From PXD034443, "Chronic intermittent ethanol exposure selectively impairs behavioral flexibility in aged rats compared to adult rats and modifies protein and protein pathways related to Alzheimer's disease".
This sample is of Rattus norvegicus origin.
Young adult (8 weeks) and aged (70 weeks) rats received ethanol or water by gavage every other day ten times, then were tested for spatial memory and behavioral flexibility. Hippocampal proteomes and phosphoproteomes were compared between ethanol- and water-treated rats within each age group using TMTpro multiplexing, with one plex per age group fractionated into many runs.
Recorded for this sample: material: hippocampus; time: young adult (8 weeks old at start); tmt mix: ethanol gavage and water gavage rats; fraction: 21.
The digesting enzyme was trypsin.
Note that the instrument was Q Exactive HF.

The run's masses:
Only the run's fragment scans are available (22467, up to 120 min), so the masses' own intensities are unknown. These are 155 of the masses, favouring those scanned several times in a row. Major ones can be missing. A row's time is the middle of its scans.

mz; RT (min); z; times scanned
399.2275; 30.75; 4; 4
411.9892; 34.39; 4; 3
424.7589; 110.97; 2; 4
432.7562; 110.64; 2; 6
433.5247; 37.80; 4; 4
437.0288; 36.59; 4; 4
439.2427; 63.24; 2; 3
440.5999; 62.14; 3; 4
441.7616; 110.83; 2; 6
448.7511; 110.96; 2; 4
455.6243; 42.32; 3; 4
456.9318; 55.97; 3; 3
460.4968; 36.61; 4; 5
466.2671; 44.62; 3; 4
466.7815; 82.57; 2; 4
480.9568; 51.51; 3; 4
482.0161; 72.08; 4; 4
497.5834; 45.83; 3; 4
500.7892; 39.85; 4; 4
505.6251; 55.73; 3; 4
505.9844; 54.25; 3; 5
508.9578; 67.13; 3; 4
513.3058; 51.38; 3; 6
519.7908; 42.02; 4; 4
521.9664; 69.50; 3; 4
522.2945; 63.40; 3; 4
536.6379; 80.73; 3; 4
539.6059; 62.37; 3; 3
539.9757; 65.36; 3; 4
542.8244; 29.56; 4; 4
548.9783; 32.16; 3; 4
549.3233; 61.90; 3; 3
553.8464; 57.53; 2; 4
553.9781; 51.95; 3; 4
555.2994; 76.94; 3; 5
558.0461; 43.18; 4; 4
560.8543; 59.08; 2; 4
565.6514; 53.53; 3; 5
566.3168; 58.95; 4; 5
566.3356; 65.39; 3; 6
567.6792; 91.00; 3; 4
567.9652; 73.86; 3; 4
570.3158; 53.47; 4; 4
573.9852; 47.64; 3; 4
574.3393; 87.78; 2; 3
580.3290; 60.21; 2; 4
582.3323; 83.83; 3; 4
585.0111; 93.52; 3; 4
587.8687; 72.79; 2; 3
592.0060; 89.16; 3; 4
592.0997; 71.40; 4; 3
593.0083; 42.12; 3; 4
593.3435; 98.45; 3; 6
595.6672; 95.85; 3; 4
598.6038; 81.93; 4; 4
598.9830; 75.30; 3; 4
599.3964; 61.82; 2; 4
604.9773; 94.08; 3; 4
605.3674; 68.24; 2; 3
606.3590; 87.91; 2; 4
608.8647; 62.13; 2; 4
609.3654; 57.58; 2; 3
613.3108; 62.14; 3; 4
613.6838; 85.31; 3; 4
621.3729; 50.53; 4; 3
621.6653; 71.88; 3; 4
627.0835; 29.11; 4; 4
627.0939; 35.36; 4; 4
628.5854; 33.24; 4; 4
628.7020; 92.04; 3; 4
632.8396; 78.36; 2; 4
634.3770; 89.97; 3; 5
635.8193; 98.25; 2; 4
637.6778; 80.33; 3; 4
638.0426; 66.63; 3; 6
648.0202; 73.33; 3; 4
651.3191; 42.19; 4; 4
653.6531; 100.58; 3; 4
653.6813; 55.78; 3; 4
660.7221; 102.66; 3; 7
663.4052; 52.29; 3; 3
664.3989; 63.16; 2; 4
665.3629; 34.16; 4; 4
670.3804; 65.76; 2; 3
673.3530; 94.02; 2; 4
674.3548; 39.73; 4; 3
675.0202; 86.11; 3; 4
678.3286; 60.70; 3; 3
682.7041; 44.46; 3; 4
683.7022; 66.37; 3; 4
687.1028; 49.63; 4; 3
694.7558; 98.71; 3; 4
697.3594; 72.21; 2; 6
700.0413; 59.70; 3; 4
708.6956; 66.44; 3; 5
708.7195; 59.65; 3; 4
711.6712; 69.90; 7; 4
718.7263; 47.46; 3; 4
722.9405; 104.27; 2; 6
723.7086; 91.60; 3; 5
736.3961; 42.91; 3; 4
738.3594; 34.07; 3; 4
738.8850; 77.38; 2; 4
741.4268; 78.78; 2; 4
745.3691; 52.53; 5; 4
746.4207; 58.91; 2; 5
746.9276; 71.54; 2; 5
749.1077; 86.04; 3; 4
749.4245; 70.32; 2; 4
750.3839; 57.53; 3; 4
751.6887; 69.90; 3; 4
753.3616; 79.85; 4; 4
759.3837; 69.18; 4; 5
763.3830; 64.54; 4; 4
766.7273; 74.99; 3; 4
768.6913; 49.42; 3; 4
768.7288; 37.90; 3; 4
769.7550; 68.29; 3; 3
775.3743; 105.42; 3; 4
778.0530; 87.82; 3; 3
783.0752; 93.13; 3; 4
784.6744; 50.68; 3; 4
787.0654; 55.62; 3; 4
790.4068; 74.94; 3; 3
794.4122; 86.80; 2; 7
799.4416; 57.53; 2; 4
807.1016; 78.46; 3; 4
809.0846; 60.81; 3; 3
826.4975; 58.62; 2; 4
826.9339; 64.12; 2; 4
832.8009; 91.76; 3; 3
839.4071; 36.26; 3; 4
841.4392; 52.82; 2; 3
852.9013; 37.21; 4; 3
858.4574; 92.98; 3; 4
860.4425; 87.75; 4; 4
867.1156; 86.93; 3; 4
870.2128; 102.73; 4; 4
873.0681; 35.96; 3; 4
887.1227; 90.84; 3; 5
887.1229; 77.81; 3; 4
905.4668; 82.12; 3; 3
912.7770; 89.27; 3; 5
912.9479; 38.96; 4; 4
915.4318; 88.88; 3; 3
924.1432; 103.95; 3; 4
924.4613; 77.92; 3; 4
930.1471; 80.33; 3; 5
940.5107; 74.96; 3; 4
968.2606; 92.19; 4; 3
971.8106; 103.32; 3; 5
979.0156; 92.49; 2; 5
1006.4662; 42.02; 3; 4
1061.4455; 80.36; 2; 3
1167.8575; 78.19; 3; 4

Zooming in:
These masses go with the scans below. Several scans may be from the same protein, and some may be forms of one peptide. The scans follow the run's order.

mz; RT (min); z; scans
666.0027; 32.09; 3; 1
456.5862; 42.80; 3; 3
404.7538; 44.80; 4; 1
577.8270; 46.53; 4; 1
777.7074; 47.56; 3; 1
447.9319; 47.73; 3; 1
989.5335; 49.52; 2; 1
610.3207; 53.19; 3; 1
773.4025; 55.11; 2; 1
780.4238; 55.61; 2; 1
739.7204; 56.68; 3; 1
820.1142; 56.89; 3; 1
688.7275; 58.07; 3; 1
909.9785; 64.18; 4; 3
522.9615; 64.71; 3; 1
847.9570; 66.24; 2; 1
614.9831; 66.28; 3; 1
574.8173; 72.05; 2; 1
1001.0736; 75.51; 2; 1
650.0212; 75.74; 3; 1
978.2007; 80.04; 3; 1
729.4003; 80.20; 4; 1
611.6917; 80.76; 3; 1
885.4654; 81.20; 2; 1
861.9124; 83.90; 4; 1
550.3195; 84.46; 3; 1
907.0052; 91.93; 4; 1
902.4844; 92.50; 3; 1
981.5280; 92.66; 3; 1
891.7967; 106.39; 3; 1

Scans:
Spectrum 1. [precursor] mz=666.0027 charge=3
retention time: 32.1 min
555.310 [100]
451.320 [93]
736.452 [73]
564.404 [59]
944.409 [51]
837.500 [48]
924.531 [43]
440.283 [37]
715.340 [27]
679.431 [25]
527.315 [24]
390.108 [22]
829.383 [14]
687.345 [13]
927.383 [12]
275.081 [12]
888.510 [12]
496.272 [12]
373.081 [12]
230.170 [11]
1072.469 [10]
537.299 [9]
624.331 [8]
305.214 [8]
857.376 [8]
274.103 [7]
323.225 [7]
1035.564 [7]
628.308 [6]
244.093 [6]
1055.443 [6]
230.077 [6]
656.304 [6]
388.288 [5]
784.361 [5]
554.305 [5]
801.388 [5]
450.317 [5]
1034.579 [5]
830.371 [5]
Peptide candidates: {"[+304.2071]-SYC[+57.0215]NDQSTGDIK[+304.2071]": "confident"}
Source protein: Hypoxanthine-guanine phosphoribosyltransferase (Hprt1, P27605)
Fragment ions: ND internal at 230.077; DQ internal at 244.093; TGD internal at 274.103; C[+57.0215]N internal at 275.081; tag ion at 305.214; C[+57.0215]ND internal at 390.108; y1 at 451.320; a2 at 527.315; b2-H2O at 537.299; b2 at 555.310; y2 at 564.404; y3 at 679.431; a3 at 687.345; b3 at 715.340; y4 at 736.452; a4 at 801.388; b4 at 829.383; y5 at 837.500; y6 at 924.531; b5-NH3 at 927.383; b5 at 944.409; y7-H2O at 1034.579; y7-NH3 at 1035.564; b6-NH3 at 1055.443; b6 at 1072.469

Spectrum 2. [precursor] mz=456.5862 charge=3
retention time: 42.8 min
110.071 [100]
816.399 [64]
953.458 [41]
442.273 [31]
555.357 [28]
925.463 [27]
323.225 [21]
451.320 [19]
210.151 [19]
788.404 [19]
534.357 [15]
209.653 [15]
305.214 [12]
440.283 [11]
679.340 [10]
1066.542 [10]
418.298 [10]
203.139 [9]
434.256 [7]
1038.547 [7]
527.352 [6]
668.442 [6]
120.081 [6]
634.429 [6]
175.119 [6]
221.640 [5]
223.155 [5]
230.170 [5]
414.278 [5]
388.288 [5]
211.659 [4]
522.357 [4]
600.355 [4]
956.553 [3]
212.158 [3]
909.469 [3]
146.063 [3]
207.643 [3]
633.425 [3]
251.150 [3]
Peptide candidates: {"[+304.2071]-EMGGHHIVAL": "confident"}
Source protein: Hypoxanthine-guanine phosphoribosyltransferase (Hprt1, P27605)
Fragment ions: H immonium at 110.071; y2 at 203.139; HI-CO internal at 223.155; HI internal at 251.150; tag ion at 305.214; b1 at 434.256; b4 at 679.340; a5 at 788.404; b5 at 816.399; a6 at 925.463; b6 at 953.458; a7 at 1038.547; b7 at 1066.542

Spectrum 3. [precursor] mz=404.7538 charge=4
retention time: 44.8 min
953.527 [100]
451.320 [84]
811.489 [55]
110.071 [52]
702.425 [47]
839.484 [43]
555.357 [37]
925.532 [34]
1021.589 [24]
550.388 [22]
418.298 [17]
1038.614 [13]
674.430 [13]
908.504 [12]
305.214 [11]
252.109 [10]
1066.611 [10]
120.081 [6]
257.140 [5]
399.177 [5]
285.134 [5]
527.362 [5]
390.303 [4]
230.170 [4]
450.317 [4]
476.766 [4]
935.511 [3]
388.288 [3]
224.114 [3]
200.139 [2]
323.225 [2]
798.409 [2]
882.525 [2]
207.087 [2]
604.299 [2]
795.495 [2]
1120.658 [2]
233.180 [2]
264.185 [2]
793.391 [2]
Peptide candidates: {"[+304.2071]-LHFHNLVK[+304.2071]": "confident"}
Source protein: Nucleolar protein 56 (Nop56, F7FCF9)
Fragment ions: H immonium at 110.071; F immonium at 120.081; HN-CO internal at 224.114; HN internal at 252.109; HF-CO internal at 257.140; HF internal at 285.134; tag ion at 305.214; a1 at 390.303; FHN internal at 399.177; b1 at 418.298; y1 at 451.320; a2 at 527.362; y2 at 550.388; b2 at 555.357; a3 at 674.430; b3 at 702.425; a4 at 811.489; b4 at 839.484; a5 at 925.532; b5-H2O at 935.511; b5 at 953.527; a6 at 1038.614; b6 at 1066.611

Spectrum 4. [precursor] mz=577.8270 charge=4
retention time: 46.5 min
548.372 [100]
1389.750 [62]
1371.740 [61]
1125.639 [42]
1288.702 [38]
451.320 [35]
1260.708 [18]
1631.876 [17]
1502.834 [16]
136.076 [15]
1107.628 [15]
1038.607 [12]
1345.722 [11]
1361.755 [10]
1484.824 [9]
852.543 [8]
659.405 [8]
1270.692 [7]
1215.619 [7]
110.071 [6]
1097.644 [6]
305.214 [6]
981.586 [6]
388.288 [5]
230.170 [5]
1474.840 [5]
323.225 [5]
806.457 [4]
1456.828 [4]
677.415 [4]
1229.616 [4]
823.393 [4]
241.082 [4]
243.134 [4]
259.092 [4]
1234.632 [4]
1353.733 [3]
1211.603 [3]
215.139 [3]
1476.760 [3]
Peptide candidates: {"[+304.2071]-K[+304.2071]DEGSYTLEEPK[+304.2071]": "confident"}
Source protein: Syndecan-3 (Sdc3, P33671)
Fragment ions: Y immonium at 136.076; TL internal at 215.139; EE-H2O internal at 241.082; LE internal at 243.134; EE internal at 259.092; tag ion at 305.214; y1 at 451.320; y2 at 548.372; y3-H2O at 659.405; y3 at 677.415; y4 at 806.457; b2 at 852.543; b3 at 981.586; b4 at 1038.607; a5 at 1097.644; b5-H2O at 1107.628; b5 at 1125.639; a6 at 1260.708; y8 at 1270.692; b6 at 1288.702; a7 at 1361.755; b7-H2O at 1371.740; b7 at 1389.750; a8 at 1474.840; b8-H2O at 1484.824; b8 at 1502.834; b9 at 1631.876

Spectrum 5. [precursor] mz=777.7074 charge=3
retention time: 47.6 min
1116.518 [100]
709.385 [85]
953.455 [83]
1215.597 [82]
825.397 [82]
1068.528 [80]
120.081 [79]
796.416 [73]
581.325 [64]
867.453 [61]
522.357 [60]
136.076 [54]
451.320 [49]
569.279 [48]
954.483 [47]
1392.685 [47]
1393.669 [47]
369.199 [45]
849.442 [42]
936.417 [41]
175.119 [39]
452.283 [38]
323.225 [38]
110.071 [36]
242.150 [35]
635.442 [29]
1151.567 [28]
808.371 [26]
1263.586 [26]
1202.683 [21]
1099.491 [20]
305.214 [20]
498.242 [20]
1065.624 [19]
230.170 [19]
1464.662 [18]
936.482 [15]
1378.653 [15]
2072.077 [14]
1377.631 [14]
Peptide candidates: {"[+304.2071]-FEQSASNFYQQQAEGHR": "confident"}
Source protein: Bridging integrator 2 (Bin2, Q68FR2)
Fragment ions: H immonium at 110.071; F immonium at 120.081; Y immonium at 136.076; y1 at 175.119; tag ion at 305.214; y3 at 369.199; b1 at 452.283; y4 at 498.242; y5 at 569.279; b2 at 581.325; b3 at 709.385; b4 at 796.416; y7-NH3 at 808.371; y7 at 825.397; b5-H2O at 849.442; b5 at 867.453; b6-H2O at 936.482; y8 at 953.455; b6 at 954.483; b7 at 1068.528; y9-NH3 at 1099.491; y9 at 1116.518; b8 at 1215.597; y10 at 1263.586; y11 at 1377.631; b9 at 1378.653; y12 at 1464.662

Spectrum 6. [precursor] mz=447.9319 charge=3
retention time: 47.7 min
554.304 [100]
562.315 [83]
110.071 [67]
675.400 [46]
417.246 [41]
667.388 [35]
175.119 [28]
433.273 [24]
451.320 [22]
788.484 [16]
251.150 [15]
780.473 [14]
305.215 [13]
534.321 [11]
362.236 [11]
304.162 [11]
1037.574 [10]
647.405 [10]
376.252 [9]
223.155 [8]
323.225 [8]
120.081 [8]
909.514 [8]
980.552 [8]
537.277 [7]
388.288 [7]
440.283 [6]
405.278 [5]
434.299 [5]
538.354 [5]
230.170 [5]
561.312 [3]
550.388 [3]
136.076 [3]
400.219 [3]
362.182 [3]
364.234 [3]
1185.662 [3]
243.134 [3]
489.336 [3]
Peptide candidates: {"[+304.2071]-GAELLHLER": "confident"}
Source protein: Diacylglycerol kinase (Dgkh, D3ZSZ6)
Fragment ions: H immonium at 110.071; y1 at 175.119; LH-CO internal at 223.155; EL internal at 243.134; LH internal at 251.150; y2 at 304.162; tag ion at 305.215; b1 at 362.236; LLH internal at 364.234; y3-NH3 at 400.219; a2 at 405.278; y3 at 417.246; b2 at 433.273; a3 at 534.321; y4-NH3 at 537.277; y4 at 554.304; b3 at 562.315; a4 at 647.405; y5 at 667.388; b4 at 675.400; y6 at 780.473; b5 at 788.484; y7 at 909.514; y8 at 980.552

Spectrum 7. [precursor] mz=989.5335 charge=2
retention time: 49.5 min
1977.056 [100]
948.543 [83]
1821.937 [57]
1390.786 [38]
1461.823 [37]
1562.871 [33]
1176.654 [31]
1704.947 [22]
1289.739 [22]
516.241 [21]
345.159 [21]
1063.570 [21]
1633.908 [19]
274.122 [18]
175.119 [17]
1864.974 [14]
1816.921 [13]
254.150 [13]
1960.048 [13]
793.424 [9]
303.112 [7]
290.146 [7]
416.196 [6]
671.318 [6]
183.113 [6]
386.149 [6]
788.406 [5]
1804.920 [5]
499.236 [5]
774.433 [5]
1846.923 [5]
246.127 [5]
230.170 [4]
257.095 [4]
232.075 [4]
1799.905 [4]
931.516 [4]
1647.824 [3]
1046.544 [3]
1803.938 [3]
Peptide candidates: {"LC[+57.0215]AATATILDK[+304.2071]PEDR": "confident"}
Source protein: D-dopachrome decarboxylase (Ddt, P80254)
Fragment ions: y1 at 175.119; C[+57.0215]A internal at 232.075; a2 at 246.127; b2 at 274.122; y2 at 290.146; C[+57.0215]AA internal at 303.112; b3 at 345.159; b4 at 416.196; b5-H2O at 499.236; y4 at 516.241; b7-H2O at 671.318; DK[+304.2071]PE internal at 774.433; y5-NH3 at 931.516; y5 at 948.543; y6-NH3 at 1046.544; y6 at 1063.570; y7 at 1176.654; y8 at 1289.739; y9 at 1390.786; y10 at 1461.823; y11 at 1562.871; y12 at 1633.908; y13 at 1704.947; b14 at 1803.938; y14 at 1864.974

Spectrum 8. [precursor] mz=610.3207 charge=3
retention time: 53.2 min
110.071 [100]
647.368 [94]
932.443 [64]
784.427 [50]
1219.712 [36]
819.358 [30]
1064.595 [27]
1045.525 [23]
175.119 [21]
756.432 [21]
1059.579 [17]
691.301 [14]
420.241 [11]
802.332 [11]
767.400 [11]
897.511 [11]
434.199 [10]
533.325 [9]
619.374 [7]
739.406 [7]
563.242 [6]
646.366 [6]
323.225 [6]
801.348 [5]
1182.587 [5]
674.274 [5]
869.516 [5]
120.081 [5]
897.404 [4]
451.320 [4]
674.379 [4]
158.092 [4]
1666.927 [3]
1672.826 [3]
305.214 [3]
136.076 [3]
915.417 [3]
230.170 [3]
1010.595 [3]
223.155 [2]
Peptide candidates: {"[+304.2071]-DLNHLLQQESGN[+0.9840]R": "probable"}
Source protein: ERC protein 2 (Erc2, Q8K3M6)
Fragment ions: H immonium at 110.071; y1-NH3 at 158.092; y1 at 175.119; tag ion at 305.214; b1 at 420.241; y4 at 434.199; b2 at 533.325; y5 at 563.242; a3 at 619.374; b3 at 647.368; y6-NH3 at 674.274; y6 at 691.301; a4 at 756.432; b4-NH3 at 767.400; b4 at 784.427; y7-H2O at 801.348; y7-NH3 at 802.332; y7 at 819.358; a5 at 869.516; b5 at 897.511; y8-NH3 at 915.417; y8 at 932.443; b6 at 1010.595; y9 at 1045.525; y10 at 1182.587

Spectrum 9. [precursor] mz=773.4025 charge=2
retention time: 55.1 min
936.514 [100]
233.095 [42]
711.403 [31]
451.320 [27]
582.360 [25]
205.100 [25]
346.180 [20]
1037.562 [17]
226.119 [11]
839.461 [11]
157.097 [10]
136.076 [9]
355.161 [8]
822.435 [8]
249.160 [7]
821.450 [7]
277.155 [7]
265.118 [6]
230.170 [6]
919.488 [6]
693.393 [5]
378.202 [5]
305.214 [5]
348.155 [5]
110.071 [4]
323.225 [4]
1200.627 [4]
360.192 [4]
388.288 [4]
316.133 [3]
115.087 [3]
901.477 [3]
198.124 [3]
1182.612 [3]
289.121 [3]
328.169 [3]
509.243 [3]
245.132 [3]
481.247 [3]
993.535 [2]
Peptide candidates: {"TMLYTPQEMK[+304.2071]": "confident"}
Source protein: RuvB-like 1 (Ruvbl1, P60123)
Fragment ions: Y immonium at 136.076; PQ-CO internal at 198.124; a2 at 205.100; PQ internal at 226.119; b2 at 233.095; ML internal at 245.132; LY-CO internal at 249.160; YT internal at 265.118; LY internal at 277.155; tag ion at 305.214; b3-H2O at 328.169; b3 at 346.180; PQE internal at 355.161; LYT-H2O internal at 360.192; LYT internal at 378.202; y1 at 451.320; a4 at 481.247; b4 at 509.243; y2 at 582.360; y3-H2O at 693.393; y3 at 711.403; y4-H2O at 821.450; y4-NH3 at 822.435; y4 at 839.461; y5-NH3 at 919.488; y5 at 936.514; y6 at 1037.562; y7-H2O at 1182.612; y7 at 1200.627

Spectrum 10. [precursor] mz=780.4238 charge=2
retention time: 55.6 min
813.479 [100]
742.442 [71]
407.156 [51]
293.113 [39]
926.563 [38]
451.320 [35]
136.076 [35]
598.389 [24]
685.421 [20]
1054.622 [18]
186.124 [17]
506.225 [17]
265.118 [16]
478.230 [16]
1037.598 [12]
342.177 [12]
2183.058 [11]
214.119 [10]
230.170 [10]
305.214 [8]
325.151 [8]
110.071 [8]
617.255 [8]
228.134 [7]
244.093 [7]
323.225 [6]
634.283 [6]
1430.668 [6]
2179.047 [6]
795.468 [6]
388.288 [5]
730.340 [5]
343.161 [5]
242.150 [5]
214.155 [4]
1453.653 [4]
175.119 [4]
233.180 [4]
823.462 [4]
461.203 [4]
Peptide candidates: {"YENVQIAGSFK[+304.2071]": "confident"}
Source protein: Serine dehydratase-like (Sdsl, A0A6N3IN21)
Fragment ions: Y immonium at 136.076; NV-CO internal at 186.124; NV internal at 214.119; QI-CO internal at 214.155; VQ internal at 228.134; QI internal at 242.150; EN internal at 244.093; a2 at 265.118; b2 at 293.113; tag ion at 305.214; ENV-H2O internal at 325.151; NVQ internal at 342.177; ENV internal at 343.161; b3 at 407.156; y1 at 451.320; a4 at 478.230; b4 at 506.225; y2 at 598.389; b5-NH3 at 617.255; b5 at 634.283; y3 at 685.421; b6-NH3 at 730.340; y4 at 742.442; y5-H2O at 795.468; y5 at 813.479; y6 at 926.563; y7-NH3 at 1037.598; y7 at 1054.622

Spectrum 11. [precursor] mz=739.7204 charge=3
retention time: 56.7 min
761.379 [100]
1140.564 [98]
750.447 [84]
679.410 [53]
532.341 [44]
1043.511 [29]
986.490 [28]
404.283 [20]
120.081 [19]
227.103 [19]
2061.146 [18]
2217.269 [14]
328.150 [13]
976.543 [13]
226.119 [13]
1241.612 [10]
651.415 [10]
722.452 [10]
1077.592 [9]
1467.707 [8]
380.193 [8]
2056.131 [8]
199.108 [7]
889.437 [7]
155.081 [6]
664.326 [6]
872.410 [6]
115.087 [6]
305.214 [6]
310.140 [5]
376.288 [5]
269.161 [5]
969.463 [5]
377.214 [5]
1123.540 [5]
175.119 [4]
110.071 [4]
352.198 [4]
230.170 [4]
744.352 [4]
Peptide candidates: {"[+304.2071]-VQFAPETPGPQPSAETTR": "confident"}
Source protein: Beta-arrestin-2 (Arrb2, P29067)
Fragment ions: F immonium at 120.081; PG internal at 155.081; y1 at 175.119; TP internal at 199.108; PQ internal at 226.119; PE internal at 227.103; tag ion at 305.214; PET-H2O internal at 310.140; PET internal at 328.150; a1 at 376.288; y3 at 377.214; PGPQ internal at 380.193; b1 at 404.283; b2 at 532.341; a3 at 651.415; y6 at 664.326; b3 at 679.410; a4 at 722.452; y7-NH3 at 744.352; b4 at 750.447; y7 at 761.379; y8-NH3 at 872.410; y8 at 889.437; y9-NH3 at 969.463; b6 at 976.543; y9 at 986.490; y10 at 1043.511; b7 at 1077.592; y11-NH3 at 1123.540; y11 at 1140.564; y12 at 1241.612; y14 at 1467.707

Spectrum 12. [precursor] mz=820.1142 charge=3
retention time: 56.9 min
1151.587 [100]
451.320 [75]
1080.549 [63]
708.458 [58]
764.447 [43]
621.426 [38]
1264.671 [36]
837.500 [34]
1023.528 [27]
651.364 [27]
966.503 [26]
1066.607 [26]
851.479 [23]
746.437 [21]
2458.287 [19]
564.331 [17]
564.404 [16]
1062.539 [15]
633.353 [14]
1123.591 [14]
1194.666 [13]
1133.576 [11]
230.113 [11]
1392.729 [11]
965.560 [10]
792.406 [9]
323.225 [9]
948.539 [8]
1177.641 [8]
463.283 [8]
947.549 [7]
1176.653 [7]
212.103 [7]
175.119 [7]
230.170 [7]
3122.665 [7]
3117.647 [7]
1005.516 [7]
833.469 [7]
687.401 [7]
Peptide candidates: {"[+304.2071]-SATSLSN[+0.9840]GGAIQTQESGIK[+304.2071]": "confident"}
Source protein: Voltage-dependent N-type calcium channel subunit alpha-1B (Cacna1b, Q02294)
Fragment ions: QT-H2O internal at 212.103; QT internal at 230.113; y1 at 451.320; b2 at 463.283; b3 at 564.331; y2 at 564.404; y3 at 621.426; b4-H2O at 633.353; b4 at 651.364; y4 at 708.458; b5-H2O at 746.437; b5 at 764.447; b6-H2O at 833.469; y5 at 837.500; b6 at 851.479; y6-H2O at 947.549; y6-NH3 at 948.539; y6 at 965.560; b7 at 966.503; b8-H2O at 1005.516; b8 at 1023.528; b9-H2O at 1062.539; y7 at 1066.607; b9 at 1080.549; a10 at 1123.591; b10-H2O at 1133.576; b10 at 1151.587; y8-H2O at 1176.653; y8-NH3 at 1177.641; y8 at 1194.666; b11 at 1264.671; b12 at 1392.729

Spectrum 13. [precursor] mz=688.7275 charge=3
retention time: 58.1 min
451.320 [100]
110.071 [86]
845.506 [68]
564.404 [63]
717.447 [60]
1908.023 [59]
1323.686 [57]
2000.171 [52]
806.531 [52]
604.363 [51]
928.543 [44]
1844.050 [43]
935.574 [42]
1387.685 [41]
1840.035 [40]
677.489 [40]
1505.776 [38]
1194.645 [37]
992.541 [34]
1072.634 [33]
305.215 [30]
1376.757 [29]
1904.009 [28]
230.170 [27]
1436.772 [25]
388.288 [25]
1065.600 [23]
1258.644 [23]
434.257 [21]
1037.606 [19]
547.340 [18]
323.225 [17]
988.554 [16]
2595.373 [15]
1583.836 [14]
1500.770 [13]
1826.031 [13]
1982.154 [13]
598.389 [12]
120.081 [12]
Peptide candidates: {"[+304.2071]-EIGLQM[+15.9949]HEELLK[+304.2071]": "confident"}
Source protein: SLIT-ROBO Rho GTPase activating protein 3 (Srgap3, A0A8I6GHT9)
Fragment ions: H immonium at 110.071; tag ion at 305.215; b1 at 434.257; y1 at 451.320; b2 at 547.340; y2 at 564.404; b3 at 604.363; y3 at 677.489; b4 at 717.447; y4 at 806.531; b5 at 845.506; b6-CH4SO at 928.543; y5 at 935.574; b6 at 992.541; b7-CH4SO at 1065.600; y6 at 1072.634; b8-CH4SO at 1194.645; b8 at 1258.644; b9-CH4SO at 1323.686; b9 at 1387.685; b10-CH4SO at 1436.772; b10 at 1500.770

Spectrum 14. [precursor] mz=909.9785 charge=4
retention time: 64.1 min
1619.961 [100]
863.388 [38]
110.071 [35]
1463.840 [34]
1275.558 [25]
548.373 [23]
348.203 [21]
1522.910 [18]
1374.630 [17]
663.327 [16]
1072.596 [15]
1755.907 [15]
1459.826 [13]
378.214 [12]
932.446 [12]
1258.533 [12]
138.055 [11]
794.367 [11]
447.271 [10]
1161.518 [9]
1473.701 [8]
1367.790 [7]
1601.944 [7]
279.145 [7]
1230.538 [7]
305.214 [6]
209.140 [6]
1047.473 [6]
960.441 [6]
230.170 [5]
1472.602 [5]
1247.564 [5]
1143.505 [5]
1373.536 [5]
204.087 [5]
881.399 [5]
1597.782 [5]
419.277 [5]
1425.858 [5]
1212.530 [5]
Peptide candidates: {"[+304.2071]-ENDMSPS[+79.9663]NNVVPIHVPPTTENK[+304.2071]PK[+304.2071]": "likely", "[+304.2071]-ENDMS[+79.9663]PSNNVVPIHVPPTTENK[+304.2071]PK[+304.2071]": "unlikely"}
The peaks do not settle the modification site.
Source protein: Ras-related protein Rab-11A (Rab11a, P62494)
Fragment ions for the leading candidate: H immonium at 110.071; tag ion at 305.214; PIH internal at 348.203; VPIH internal at 447.271; y2 at 548.373; b3 at 663.327; b4 at 794.367; b5-H2O at 863.388; b5 at 881.399; b6-H2O at 960.441; b7-H3PO4 at 1047.473; b8-H3PO4 at 1161.518; b9-H3PO4 at 1275.558; b9 at 1373.536; b10-H3PO4 at 1374.630; y7 at 1425.858; b10 at 1472.602; b11-H3PO4 at 1473.701; y8 at 1522.910; y9-H2O at 1601.944; y9 at 1619.961

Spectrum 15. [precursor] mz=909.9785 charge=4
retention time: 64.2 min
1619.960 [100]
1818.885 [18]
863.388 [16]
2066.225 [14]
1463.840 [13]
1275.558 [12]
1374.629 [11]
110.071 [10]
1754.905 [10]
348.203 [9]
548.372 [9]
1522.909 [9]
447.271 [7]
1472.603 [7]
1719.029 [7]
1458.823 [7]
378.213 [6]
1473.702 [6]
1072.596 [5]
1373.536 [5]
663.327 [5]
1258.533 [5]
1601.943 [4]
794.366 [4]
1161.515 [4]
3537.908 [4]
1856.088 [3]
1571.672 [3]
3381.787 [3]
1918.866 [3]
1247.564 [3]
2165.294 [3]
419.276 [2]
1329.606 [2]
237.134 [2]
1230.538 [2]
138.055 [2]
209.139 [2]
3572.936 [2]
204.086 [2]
Peptide candidates: {"[+304.2071]-ENDMS[+79.9663]PSNNVVPIHVPPTTENK[+304.2071]PK[+304.2071]": "probable", "[+304.2071]-ENDMSPS[+79.9663]NNVVPIHVPPTTENK[+304.2071]PK[+304.2071]": "unlikely"}
The peaks do not settle the modification site.
Source protein: Ras-related protein Rab-11A (Rab11a, P62494)
Fragment ions for the leading candidate: H immonium at 110.071; HV-CO internal at 209.139; HV internal at 237.134; PIH internal at 348.203; VPIH internal at 447.271; y2 at 548.372; b3 at 663.327; b4 at 794.366; b5-H3PO4 at 863.388; b8-H3PO4 at 1161.515; b9-H3PO4 at 1275.558; b9 at 1373.536; b10-H3PO4 at 1374.629; b10 at 1472.603; b11-H3PO4 at 1473.702; y8 at 1522.909; b11 at 1571.672; y9-H2O at 1601.943; y9 at 1619.960; y10 at 1719.029; y11 at 1856.088; b14 at 1918.866; y13 at 2066.225; y14 at 2165.294

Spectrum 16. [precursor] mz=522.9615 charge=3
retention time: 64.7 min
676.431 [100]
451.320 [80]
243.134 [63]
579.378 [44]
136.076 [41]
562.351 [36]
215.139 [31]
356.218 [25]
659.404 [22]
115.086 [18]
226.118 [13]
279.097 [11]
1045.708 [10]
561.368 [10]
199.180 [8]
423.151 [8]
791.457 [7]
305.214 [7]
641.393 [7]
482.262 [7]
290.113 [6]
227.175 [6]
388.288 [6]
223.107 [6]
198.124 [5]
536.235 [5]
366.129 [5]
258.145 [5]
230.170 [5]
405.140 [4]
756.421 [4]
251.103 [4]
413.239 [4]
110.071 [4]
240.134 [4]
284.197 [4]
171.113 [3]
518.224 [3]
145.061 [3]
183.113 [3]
Peptide candidates: {"IELLGSYDPQK[+304.2071]": "confident"}
Source protein: Low molecular weight phosphotyrosine protein phosphatase (Acp1, P41498)
Fragment ions: Y immonium at 136.076; GS internal at 145.061; LG internal at 171.113; PQ-CO internal at 198.124; LL-CO internal at 199.180; a2 at 215.139; SY-CO internal at 223.107; PQ internal at 226.118; LL internal at 227.175; LGS-H2O internal at 240.134; b2 at 243.134; SY internal at 251.103; LGS internal at 258.145; YD internal at 279.097; LLG internal at 284.197; tag ion at 305.214; b3 at 356.218; SYD internal at 366.129; ELLG internal at 413.239; GSYD internal at 423.151; y1 at 451.320; y2-H2O at 561.368; y2-NH3 at 562.351; y2 at 579.378; y3-NH3 at 659.404; y3 at 676.431; y4 at 791.457

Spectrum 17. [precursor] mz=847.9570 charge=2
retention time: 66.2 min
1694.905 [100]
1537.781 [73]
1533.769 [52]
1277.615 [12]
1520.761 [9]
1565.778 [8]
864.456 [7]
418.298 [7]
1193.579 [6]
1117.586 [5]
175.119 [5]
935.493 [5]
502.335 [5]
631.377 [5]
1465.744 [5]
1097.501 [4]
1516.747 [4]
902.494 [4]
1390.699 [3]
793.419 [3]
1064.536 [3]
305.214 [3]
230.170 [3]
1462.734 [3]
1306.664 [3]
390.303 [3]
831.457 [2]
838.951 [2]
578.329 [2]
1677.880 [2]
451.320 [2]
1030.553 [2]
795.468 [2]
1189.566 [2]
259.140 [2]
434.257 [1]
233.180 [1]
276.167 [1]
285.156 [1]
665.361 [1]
Peptide candidates: {"[+304.2071]-LC[+57.0215]SQAAEELITR": "confident"}
Source protein: Diacylglycerol kinase (Dgkh, D3ZSZ6)
Fragment ions: y1 at 175.119; y2-NH3 at 259.140; y2 at 276.167; tag ion at 305.214; a1 at 390.303; b1 at 418.298; y4 at 502.335; b2 at 578.329; y5 at 631.377; b3 at 665.361; b4 at 793.419; y7 at 831.457; prec-H2O^2 at 838.951; b5 at 864.456; y8 at 902.494; b6 at 935.493; y9 at 1030.553; b7 at 1064.536; y10 at 1117.586; b8 at 1193.579; y11 at 1277.615; b9 at 1306.664; prec at 1694.905

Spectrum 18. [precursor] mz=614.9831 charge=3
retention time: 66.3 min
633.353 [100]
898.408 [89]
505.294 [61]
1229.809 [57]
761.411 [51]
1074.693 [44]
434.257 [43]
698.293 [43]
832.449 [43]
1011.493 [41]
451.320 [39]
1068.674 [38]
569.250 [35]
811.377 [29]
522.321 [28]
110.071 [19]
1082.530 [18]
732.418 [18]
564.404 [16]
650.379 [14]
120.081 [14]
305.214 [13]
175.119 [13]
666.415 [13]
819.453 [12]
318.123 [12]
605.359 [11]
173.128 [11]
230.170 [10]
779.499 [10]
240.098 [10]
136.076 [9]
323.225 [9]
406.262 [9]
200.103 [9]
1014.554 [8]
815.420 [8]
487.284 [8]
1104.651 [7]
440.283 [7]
Peptide candidates: {"[+304.2071]-EAQQALSLESFC[+57.0215]R": "confident"}
Source protein: Mitoguardin 1 (Miga1, A0A0G2K2T2)
Fragment ions: F immonium at 120.081; y1 at 175.119; AQ internal at 200.103; tag ion at 305.214; y2-NH3 at 318.123; a1 at 406.262; b1 at 434.257; b2-H2O at 487.284; b2 at 505.294; y4 at 569.250; a3 at 605.359; b3 at 633.353; y5 at 698.293; b4 at 761.411; y6 at 811.377; b5-NH3 at 815.420; b5 at 832.449; y7 at 898.408; y8 at 1011.493; b7-H2O at 1014.554; y9 at 1082.530

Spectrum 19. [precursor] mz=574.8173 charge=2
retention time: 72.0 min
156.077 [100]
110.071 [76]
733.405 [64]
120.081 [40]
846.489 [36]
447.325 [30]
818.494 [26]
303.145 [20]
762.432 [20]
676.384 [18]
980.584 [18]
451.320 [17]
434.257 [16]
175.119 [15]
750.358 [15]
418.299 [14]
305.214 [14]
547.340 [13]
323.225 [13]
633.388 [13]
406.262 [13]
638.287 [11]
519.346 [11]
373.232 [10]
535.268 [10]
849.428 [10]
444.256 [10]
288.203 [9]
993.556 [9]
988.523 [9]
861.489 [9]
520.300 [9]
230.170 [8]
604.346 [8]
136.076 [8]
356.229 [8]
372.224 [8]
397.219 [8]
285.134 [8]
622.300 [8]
Peptide candidates: {"[+304.2071]-ELEGLFH": "confident"}
Source protein: N-terminal EF-hand calcium-binding protein 2 (Necab2, F1LQY6)
Fragment ions: H immonium at 110.071; F immonium at 120.081; y1 at 156.077; y2-H2O at 285.134; y2 at 303.145; tag ion at 305.214; a1 at 406.262; b1 at 434.257; a2 at 519.346; b2 at 547.340; b3 at 676.384; b4 at 733.405; a5 at 818.494; b5 at 846.489; b6 at 993.556

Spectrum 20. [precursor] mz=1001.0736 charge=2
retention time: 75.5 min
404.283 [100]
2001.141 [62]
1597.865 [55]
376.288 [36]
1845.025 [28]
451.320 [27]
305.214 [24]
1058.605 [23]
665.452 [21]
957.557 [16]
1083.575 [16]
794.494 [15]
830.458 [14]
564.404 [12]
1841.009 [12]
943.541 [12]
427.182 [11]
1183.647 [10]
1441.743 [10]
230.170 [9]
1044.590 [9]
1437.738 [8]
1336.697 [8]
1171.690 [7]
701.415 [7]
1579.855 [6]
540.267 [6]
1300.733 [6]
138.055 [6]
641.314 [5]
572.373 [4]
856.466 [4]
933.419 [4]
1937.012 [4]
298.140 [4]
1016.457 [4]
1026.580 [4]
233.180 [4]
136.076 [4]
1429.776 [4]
Peptide candidates: {"[+304.2071]-VPAEEITYETLK[+304.2071]": "confident"}
Source protein: EFR3 homolog B (Efr3b, A0A8I5ZM57)
Fragment ions: Y immonium at 136.076; PAE internal at 298.140; tag ion at 305.214; a1 at 376.288; b1 at 404.283; PAEE internal at 427.182; y1 at 451.320; PAEEI internal at 540.267; y2 at 564.404; b3 at 572.373; PAEEIT internal at 641.314; y3 at 665.452; b4 at 701.415; y4 at 794.494; b5 at 830.458; b6 at 943.541; y5 at 957.557; b7-H2O at 1026.580; b7 at 1044.590; y6 at 1058.605; y7 at 1171.690; y8 at 1300.733; b9 at 1336.697; y9 at 1429.776; b10 at 1437.738; y11-H2O at 1579.855; y11 at 1597.865; prec at 2001.141

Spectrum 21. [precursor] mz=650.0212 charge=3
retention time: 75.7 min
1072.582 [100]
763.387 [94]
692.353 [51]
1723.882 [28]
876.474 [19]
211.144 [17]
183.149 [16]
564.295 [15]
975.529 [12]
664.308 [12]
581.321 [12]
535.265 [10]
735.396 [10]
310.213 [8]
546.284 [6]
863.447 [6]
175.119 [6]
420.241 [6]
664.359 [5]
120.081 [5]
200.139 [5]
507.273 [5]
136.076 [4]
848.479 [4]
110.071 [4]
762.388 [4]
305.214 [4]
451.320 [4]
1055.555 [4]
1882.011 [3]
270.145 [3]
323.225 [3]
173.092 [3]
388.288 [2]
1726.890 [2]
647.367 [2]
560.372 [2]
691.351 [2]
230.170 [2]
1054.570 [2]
Peptide candidates: {"[+304.2071]-DSGQAIPLVVESC[+57.0215]IR": "confident"}
Source protein: SLIT-ROBO Rho GTPase activating protein 3 (Srgap3, A0A8I6GHT9)
Fragment ions: y1 at 175.119; IP-CO internal at 183.149; IP internal at 211.144; tag ion at 305.214; PLV internal at 310.213; b1 at 420.241; b2 at 507.273; y4 at 535.265; b3-H2O at 546.284; b3 at 564.295; y5 at 664.308; a4 at 664.359; b4 at 692.353; a5 at 735.396; b5 at 763.387; a6 at 848.479; b6 at 876.474; y8 at 975.529; y9-H2O at 1054.570; y9-NH3 at 1055.555; y9 at 1072.582

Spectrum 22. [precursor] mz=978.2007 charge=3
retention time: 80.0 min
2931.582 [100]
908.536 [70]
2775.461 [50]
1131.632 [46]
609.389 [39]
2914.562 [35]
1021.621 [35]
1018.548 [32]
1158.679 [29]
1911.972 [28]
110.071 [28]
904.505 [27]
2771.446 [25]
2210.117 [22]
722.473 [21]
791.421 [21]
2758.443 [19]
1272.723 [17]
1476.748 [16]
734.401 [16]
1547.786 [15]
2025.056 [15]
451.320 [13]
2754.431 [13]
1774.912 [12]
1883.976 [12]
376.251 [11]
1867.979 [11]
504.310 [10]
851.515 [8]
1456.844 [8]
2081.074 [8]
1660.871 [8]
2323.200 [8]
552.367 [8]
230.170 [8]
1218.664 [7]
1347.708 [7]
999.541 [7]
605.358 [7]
Peptide candidates: {"[+304.2071]-AQTEGINISEEALNHLGEIGTK[+304.2071]": "confident"}
Source protein: RuvB-like 1 (Ruvbl1, P60123)
Fragment ions: H immonium at 110.071; b1 at 376.251; y1 at 451.320; b2 at 504.310; y2 at 552.367; b3 at 605.358; y3 at 609.389; y4 at 722.473; b4 at 734.401; b5 at 791.421; y5 at 851.515; b6 at 904.505; y6 at 908.536; b7 at 1018.548; y7 at 1021.621; b8 at 1131.632; y8 at 1158.679; b9 at 1218.664; y9 at 1272.723; b10 at 1347.708; y11 at 1456.844; b11 at 1476.748; b12 at 1547.786; b13 at 1660.871; b14 at 1774.912; a15 at 1883.976; b15 at 1911.972; b16 at 2025.056

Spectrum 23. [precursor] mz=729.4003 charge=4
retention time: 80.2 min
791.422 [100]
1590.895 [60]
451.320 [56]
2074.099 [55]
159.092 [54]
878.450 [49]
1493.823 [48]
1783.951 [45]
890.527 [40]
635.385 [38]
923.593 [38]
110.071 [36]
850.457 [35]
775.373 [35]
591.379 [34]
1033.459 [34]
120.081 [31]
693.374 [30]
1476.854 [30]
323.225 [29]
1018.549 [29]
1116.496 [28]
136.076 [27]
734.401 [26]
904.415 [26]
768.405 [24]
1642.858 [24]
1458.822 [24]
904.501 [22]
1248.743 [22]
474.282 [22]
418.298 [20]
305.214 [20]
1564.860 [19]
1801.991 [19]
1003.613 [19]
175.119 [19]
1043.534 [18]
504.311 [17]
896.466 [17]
Peptide candidates: {"[+304.2071]-AQTEGINISEEALNHLGEIGT[-18.0106]K[+304.2071]": "unlikely"}
Source protein: RuvB-like 1 (Ruvbl1, P60123), if the peptide is right
Fragment ions: H immonium at 110.071; tag ion at 305.214; y1 at 451.320; b2 at 504.311; y3 at 591.379; b4 at 734.401; b5 at 791.422; y6 at 890.527; b6 at 904.501; y7 at 1003.613; b7 at 1018.549; b13-H2O at 1642.858; y14 at 1783.951

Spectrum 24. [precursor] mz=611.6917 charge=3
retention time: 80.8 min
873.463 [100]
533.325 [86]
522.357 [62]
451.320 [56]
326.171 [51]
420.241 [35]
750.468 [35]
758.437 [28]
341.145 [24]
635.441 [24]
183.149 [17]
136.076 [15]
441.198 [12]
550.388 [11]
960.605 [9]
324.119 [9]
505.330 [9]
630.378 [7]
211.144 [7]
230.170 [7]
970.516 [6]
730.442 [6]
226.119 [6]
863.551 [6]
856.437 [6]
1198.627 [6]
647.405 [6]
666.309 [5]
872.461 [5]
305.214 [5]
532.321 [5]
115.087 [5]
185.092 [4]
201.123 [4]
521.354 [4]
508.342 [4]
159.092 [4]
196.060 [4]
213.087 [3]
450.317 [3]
Peptide candidates: {"[+304.2071]-DLPQDPLDLAK[+304.2071]": "confident"}
Source protein: Evolutionarily conserved signaling intermediate in Toll pathway, mitochondrial (Ecsit, Q5XIC2)
Fragment ions: LP-CO internal at 183.149; DP-CO internal at 185.092; LP internal at 211.144; DP internal at 213.087; PQ internal at 226.119; tag ion at 305.214; DPL internal at 326.171; PQD internal at 341.145; b1 at 420.241; DPLD internal at 441.198; y1 at 451.320; a2 at 505.330; y2 at 522.357; b2 at 533.325; b3 at 630.378; y3 at 635.441; PQDPLD internal at 666.309; a4 at 730.442; y4 at 750.468; b4 at 758.437; b5-NH3 at 856.437; y5 at 863.551; b5 at 873.463; y6 at 960.605; b6 at 970.516; b8 at 1198.627

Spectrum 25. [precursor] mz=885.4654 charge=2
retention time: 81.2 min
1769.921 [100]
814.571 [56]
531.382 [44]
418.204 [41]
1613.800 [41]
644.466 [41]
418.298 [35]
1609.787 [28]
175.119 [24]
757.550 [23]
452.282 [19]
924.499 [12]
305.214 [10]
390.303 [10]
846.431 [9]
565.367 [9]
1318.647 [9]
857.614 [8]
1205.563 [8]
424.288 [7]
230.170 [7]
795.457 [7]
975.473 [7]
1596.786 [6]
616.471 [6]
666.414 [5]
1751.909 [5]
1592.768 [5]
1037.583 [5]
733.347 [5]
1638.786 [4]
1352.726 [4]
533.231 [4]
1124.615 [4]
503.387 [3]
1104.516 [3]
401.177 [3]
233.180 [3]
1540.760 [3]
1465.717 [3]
Peptide candidates: {"[+304.2071]-FLTEELSLDQDR": "confident"}
Source protein: D-dopachrome decarboxylase (Ddt, P80254)
Fragment ions: y1 at 175.119; tag ion at 305.214; y3-NH3 at 401.177; y3 at 418.204; a1 at 424.288; b1 at 452.282; y4 at 533.231; b2 at 565.367; b3 at 666.414; y6 at 733.347; b4 at 795.457; y7 at 846.431; b5 at 924.499; y8 at 975.473; b6 at 1037.583; y9 at 1104.516; b7 at 1124.615; y10 at 1205.563; y11 at 1318.647; b9 at 1352.726; prec at 1769.921

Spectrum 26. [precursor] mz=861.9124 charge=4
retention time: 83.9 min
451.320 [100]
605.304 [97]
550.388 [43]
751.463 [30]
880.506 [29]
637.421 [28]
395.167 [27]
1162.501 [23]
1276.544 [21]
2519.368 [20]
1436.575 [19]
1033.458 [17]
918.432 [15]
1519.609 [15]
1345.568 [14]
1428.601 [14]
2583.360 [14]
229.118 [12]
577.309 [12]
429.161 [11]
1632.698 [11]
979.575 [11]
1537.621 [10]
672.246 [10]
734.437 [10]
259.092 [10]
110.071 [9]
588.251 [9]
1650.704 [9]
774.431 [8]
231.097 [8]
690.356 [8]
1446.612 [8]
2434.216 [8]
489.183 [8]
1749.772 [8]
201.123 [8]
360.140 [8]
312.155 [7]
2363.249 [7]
Peptide candidates: {"HGAEPLPSEDENC[+57.0215]TLVEVTEEEVENSVK[+304.2071]": "confident"}
Source protein: Calcium/calmodulin-dependent protein kinase kinase 2 (Camkk2, O88831)
Fragment ions: H immonium at 110.071; VT internal at 201.123; VE internal at 229.118; TE internal at 231.097; EE internal at 259.092; TEE internal at 360.140; b4 at 395.167; PSED internal at 429.161; y1 at 451.320; TEEE internal at 489.183; y2 at 550.388; a6 at 577.309; b6 at 605.304; y3 at 637.421; PSEDEN internal at 672.246; y4-NH3 at 734.437; y4 at 751.463; y5 at 880.506; b9 at 918.432; y6 at 979.575; b10 at 1033.458; b11 at 1162.501; b12 at 1276.544; b13 at 1436.575; b14-H2O at 1519.609; b14 at 1537.621; b15-H2O at 1632.698; b15 at 1650.704; b16 at 1749.772

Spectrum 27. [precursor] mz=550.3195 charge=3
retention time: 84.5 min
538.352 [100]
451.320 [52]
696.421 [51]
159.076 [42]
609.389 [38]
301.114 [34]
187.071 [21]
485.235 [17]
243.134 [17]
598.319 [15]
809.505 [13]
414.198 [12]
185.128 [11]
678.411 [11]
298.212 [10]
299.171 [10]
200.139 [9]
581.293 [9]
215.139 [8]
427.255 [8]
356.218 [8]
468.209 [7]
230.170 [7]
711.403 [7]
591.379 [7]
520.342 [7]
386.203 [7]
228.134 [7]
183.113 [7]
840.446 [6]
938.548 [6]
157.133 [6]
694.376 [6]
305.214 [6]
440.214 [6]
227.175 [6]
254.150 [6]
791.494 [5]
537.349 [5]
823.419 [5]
Peptide candidates: {"DANIALLELSASK[+304.2071]": "confident"}
Source protein: ERC protein 2 (Erc2, Q8K3M6)
Fragment ions: IA-CO internal at 157.133; a2 at 159.076; IA internal at 185.128; b2 at 187.071; NI-CO internal at 200.139; LE-CO internal at 215.139; LL internal at 227.175; NI internal at 228.134; LE internal at 243.134; IAL internal at 298.212; ANI internal at 299.171; b3 at 301.114; tag ion at 305.214; LLE internal at 356.218; a4 at 386.203; b4 at 414.198; ALLE internal at 427.255; y1 at 451.320; b5-NH3 at 468.209; b5 at 485.235; y2-H2O at 520.342; y2 at 538.352; b6-NH3 at 581.293; y3-H2O at 591.379; b6 at 598.319; y3 at 609.389; y4-H2O at 678.411; b7-NH3 at 694.376; y4 at 696.421; b7 at 711.403; y5-H2O at 791.494; y5 at 809.505; b8-NH3 at 823.419; b8 at 840.446; y6 at 938.548

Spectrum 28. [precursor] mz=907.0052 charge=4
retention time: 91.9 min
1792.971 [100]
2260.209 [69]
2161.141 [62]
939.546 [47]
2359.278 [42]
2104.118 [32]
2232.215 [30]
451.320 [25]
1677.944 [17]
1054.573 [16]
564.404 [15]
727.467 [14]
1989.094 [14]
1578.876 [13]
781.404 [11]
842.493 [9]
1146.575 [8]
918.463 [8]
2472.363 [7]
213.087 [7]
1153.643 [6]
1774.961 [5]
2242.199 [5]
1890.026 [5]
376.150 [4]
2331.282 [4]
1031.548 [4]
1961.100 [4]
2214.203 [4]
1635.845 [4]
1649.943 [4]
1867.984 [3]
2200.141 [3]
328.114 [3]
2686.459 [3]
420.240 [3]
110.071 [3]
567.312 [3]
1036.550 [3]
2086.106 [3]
Peptide candidates: {"[+304.2071]-DFVDHLDK[+304.2071]VDPVDGVVLVDPDYLK[+304.2071]": "confident"}
Source protein: Beta-arrestin-2 (Arrb2, P29067)
Fragment ions: H immonium at 110.071; DP internal at 213.087; DPD internal at 328.114; PDY internal at 376.150; b1 at 420.240; y1 at 451.320; y2 at 564.404; b2 at 567.312; y3 at 727.467; b4 at 781.404; y4 at 842.493; b5 at 918.463; y5 at 939.546; b6 at 1031.548; y6 at 1054.573; b7 at 1146.575; y7 at 1153.643; b8 at 1578.876; a9 at 1649.943; b9 at 1677.944; b10-H2O at 1774.961; b10 at 1792.971; b11 at 1890.026; a12 at 1961.100; b12 at 1989.094; b13-H2O at 2086.106; b13 at 2104.118; b14 at 2161.141; a15 at 2232.215; b15-H2O at 2242.199; b15 at 2260.209; a16 at 2331.282; b16 at 2359.278; b17 at 2472.363; b19 at 2686.459

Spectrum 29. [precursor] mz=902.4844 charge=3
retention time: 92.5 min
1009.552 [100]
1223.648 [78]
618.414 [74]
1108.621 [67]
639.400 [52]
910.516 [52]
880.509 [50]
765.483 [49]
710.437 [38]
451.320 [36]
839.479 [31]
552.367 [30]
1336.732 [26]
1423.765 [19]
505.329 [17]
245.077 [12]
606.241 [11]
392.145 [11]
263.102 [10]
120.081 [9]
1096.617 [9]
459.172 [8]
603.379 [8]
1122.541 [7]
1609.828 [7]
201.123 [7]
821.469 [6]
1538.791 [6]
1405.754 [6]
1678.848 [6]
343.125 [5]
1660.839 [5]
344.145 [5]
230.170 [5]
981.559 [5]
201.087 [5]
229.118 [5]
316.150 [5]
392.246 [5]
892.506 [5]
Peptide candidates: {"[+304.2071]-SLIFDEVDLSDASVAEASTK[+304.2071]": "confident"}
Source protein: Diacylglycerol kinase (Dgkh, D3ZSZ6)
Fragment ions: F immonium at 120.081; AE internal at 201.087; LS internal at 201.123; EV internal at 229.118; DE internal at 245.077; FD internal at 263.102; DLS internal at 316.150; DEV internal at 344.145; FDE internal at 392.145; b1 at 392.246; y1 at 451.320; DEVD internal at 459.172; b2 at 505.329; y2 at 552.367; b3 at 618.414; y3 at 639.400; y4 at 710.437; b4 at 765.483; y5-H2O at 821.469; y5 at 839.479; b5 at 880.509; y6-H2O at 892.506; y6 at 910.516; a6 at 981.559; b6 at 1009.552; y8 at 1096.617; b7 at 1108.621; b8 at 1223.648; b9 at 1336.732; b10-H2O at 1405.754; b10 at 1423.765; b11 at 1538.791; b12 at 1609.828; b13-H2O at 1678.848

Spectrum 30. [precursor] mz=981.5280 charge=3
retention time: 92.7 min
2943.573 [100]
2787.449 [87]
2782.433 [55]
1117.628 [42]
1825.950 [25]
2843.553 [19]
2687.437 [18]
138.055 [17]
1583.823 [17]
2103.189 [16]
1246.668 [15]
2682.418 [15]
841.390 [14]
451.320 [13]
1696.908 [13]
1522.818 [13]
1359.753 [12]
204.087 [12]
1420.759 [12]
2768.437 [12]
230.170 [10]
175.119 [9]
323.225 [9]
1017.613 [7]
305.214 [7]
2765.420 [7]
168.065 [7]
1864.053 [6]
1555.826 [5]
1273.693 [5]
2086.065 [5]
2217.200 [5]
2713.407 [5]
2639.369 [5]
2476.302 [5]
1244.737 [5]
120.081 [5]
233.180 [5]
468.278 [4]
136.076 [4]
Peptide candidates: unknown

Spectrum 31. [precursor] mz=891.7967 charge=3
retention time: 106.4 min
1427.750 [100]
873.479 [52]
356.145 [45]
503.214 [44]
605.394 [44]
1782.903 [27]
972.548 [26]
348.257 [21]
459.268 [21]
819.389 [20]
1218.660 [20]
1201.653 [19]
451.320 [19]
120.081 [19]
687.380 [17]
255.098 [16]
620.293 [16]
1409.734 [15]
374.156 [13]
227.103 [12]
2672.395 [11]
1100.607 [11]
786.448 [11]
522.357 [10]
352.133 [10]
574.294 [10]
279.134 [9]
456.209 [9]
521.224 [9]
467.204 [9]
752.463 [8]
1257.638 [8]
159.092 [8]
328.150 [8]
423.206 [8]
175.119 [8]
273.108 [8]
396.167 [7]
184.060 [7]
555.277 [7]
Peptide candidates: {"[+304.2071]-AEERM[+15.9949]EEGGK[+304.2071]LASSAGAAER": "possible"}
Source protein: Uncharacterized protein RGD1303117 (RGD1303117, A6J9N1), if the peptide is right
Fragment ions: y1 at 175.119; y6-NH3^2 at 279.134; a1 at 348.257; y6 at 574.294; y9 at 819.389; b5-CH4SO at 873.479

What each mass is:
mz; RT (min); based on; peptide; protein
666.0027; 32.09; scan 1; [+304.2071]-SYC[+57.0215]NDQSTGDIK[+304.2071]; Hprt1
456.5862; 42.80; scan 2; [+304.2071]-EMGGHHIVAL; Hprt1
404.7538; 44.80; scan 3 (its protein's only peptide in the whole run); [+304.2071]-LHFHNLVK[+304.2071]; Nop56 (rests on one peptide)
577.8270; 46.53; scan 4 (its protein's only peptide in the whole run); [+304.2071]-K[+304.2071]DEGSYTLEEPK[+304.2071]; Sdc3 (rests on one peptide)
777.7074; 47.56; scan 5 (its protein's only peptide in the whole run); [+304.2071]-FEQSASNFYQQQAEGHR; Bin2 (rests on one peptide)
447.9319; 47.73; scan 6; [+304.2071]-GAELLHLER; Dgkh
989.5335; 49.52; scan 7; LC[+57.0215]AATATILDK[+304.2071]PEDR; Ddt
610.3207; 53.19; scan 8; [+304.2071]-DLNHLLQQESGN[+0.9840]R; Erc2
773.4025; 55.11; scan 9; TMLYTPQEMK[+304.2071]; Ruvbl1
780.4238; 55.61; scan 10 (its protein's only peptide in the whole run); YENVQIAGSFK[+304.2071]; Sdsl (rests on one peptide)
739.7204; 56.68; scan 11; [+304.2071]-VQFAPETPGPQPSAETTR; Arrb2
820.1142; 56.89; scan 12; [+304.2071]-SATSLSN[+0.9840]GGAIQTQESGIK[+304.2071]; Cacna1b
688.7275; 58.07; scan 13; [+304.2071]-EIGLQM[+15.9949]HEELLK[+304.2071]; Srgap3
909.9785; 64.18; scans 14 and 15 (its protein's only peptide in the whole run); [+304.2071]-ENDMS[+79.9663]PSNNVVPIHVPPTTENK[+304.2071]PK[+304.2071] (site uncertain); Rab11a (rests on one peptide)
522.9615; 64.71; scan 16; IELLGSYDPQK[+304.2071]; Acp1
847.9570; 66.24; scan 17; [+304.2071]-LC[+57.0215]SQAAEELITR; Dgkh
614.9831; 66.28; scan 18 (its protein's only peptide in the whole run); [+304.2071]-EAQQALSLESFC[+57.0215]R; Miga1 (rests on one peptide)
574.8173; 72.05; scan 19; [+304.2071]-ELEGLFH; Necab2
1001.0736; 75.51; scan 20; [+304.2071]-VPAEEITYETLK[+304.2071]; Efr3b
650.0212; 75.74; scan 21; [+304.2071]-DSGQAIPLVVESC[+57.0215]IR; Srgap3
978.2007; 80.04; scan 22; [+304.2071]-AQTEGINISEEALNHLGEIGTK[+304.2071]; Ruvbl1
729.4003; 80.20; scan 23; [+304.2071]-AQTEGINISEEALNHLGEIGT[-18.0106]K[+304.2071] (only a guess); Ruvbl1, if the peptide is right
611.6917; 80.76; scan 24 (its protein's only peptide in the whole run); [+304.2071]-DLPQDPLDLAK[+304.2071]; Ecsit (rests on one peptide)
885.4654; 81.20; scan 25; [+304.2071]-FLTEELSLDQDR; Ddt
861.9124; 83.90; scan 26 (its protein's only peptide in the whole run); HGAEPLPSEDENC[+57.0215]TLVEVTEEEVENSVK[+304.2071]; Camkk2 (rests on one peptide)
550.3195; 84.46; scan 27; DANIALLELSASK[+304.2071]; Erc2
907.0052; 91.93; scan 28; [+304.2071]-DFVDHLDK[+304.2071]VDPVDGVVLVDPDYLK[+304.2071]; Arrb2
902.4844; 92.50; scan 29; [+304.2071]-SLIFDEVDLSDASVAEASTK[+304.2071]; Dgkh
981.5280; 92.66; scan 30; unknown; -
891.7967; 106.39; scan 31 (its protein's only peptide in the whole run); [+304.2071]-AEERM[+15.9949]EEGGK[+304.2071]LASSAGAAER (uncertain); Uncharacterized protein RGD1303117 (A6J9N1), if the peptide is right (rests on one peptide)

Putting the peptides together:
- Scans 1 and 2: 2 peptides of Hypoxanthine-guanine phosphoribosyltransferase (Hprt1, P27605). These scans cover residues 56-65 and 104-115 of its 218 residues.
- Scans 6, 17 and 29: 3 peptides of Diacylglycerol kinase (Dgkh, D3ZSZ6). These scans cover residues 293-312, 1179-1190 and 1364-1372 of its 1404 residues.
- Scans 7 and 25: 2 peptides of D-dopachrome decarboxylase (Ddt, P80254). These scans cover residues 23-37 and 84-95 of its 118 residues.
- Scans 8 and 27: 2 peptides of ERC protein 2 (Erc2, Q8K3M6). These scans cover residues 237-249 and 867-879 of its 957 residues.
- Scans 9 and 22: 2 peptides of RuvB-like 1 (Ruvbl1, P60123). These scans cover residues 363-372 and 379-400 of its 456 residues. Scan 23 may belong here too.
- Scans 11 and 28: 2 peptides of Beta-arrestin-2 (Arrb2, P29067). These scans cover residues 27-50 and 172-189 of its 410 residues.
- Scans 13 and 21: 2 peptides of SLIT-ROBO Rho GTPase activating protein 3 (Srgap3, A0A8I6GHT9). These scans cover residues 144-155 and 519-533 of its 1104 residues.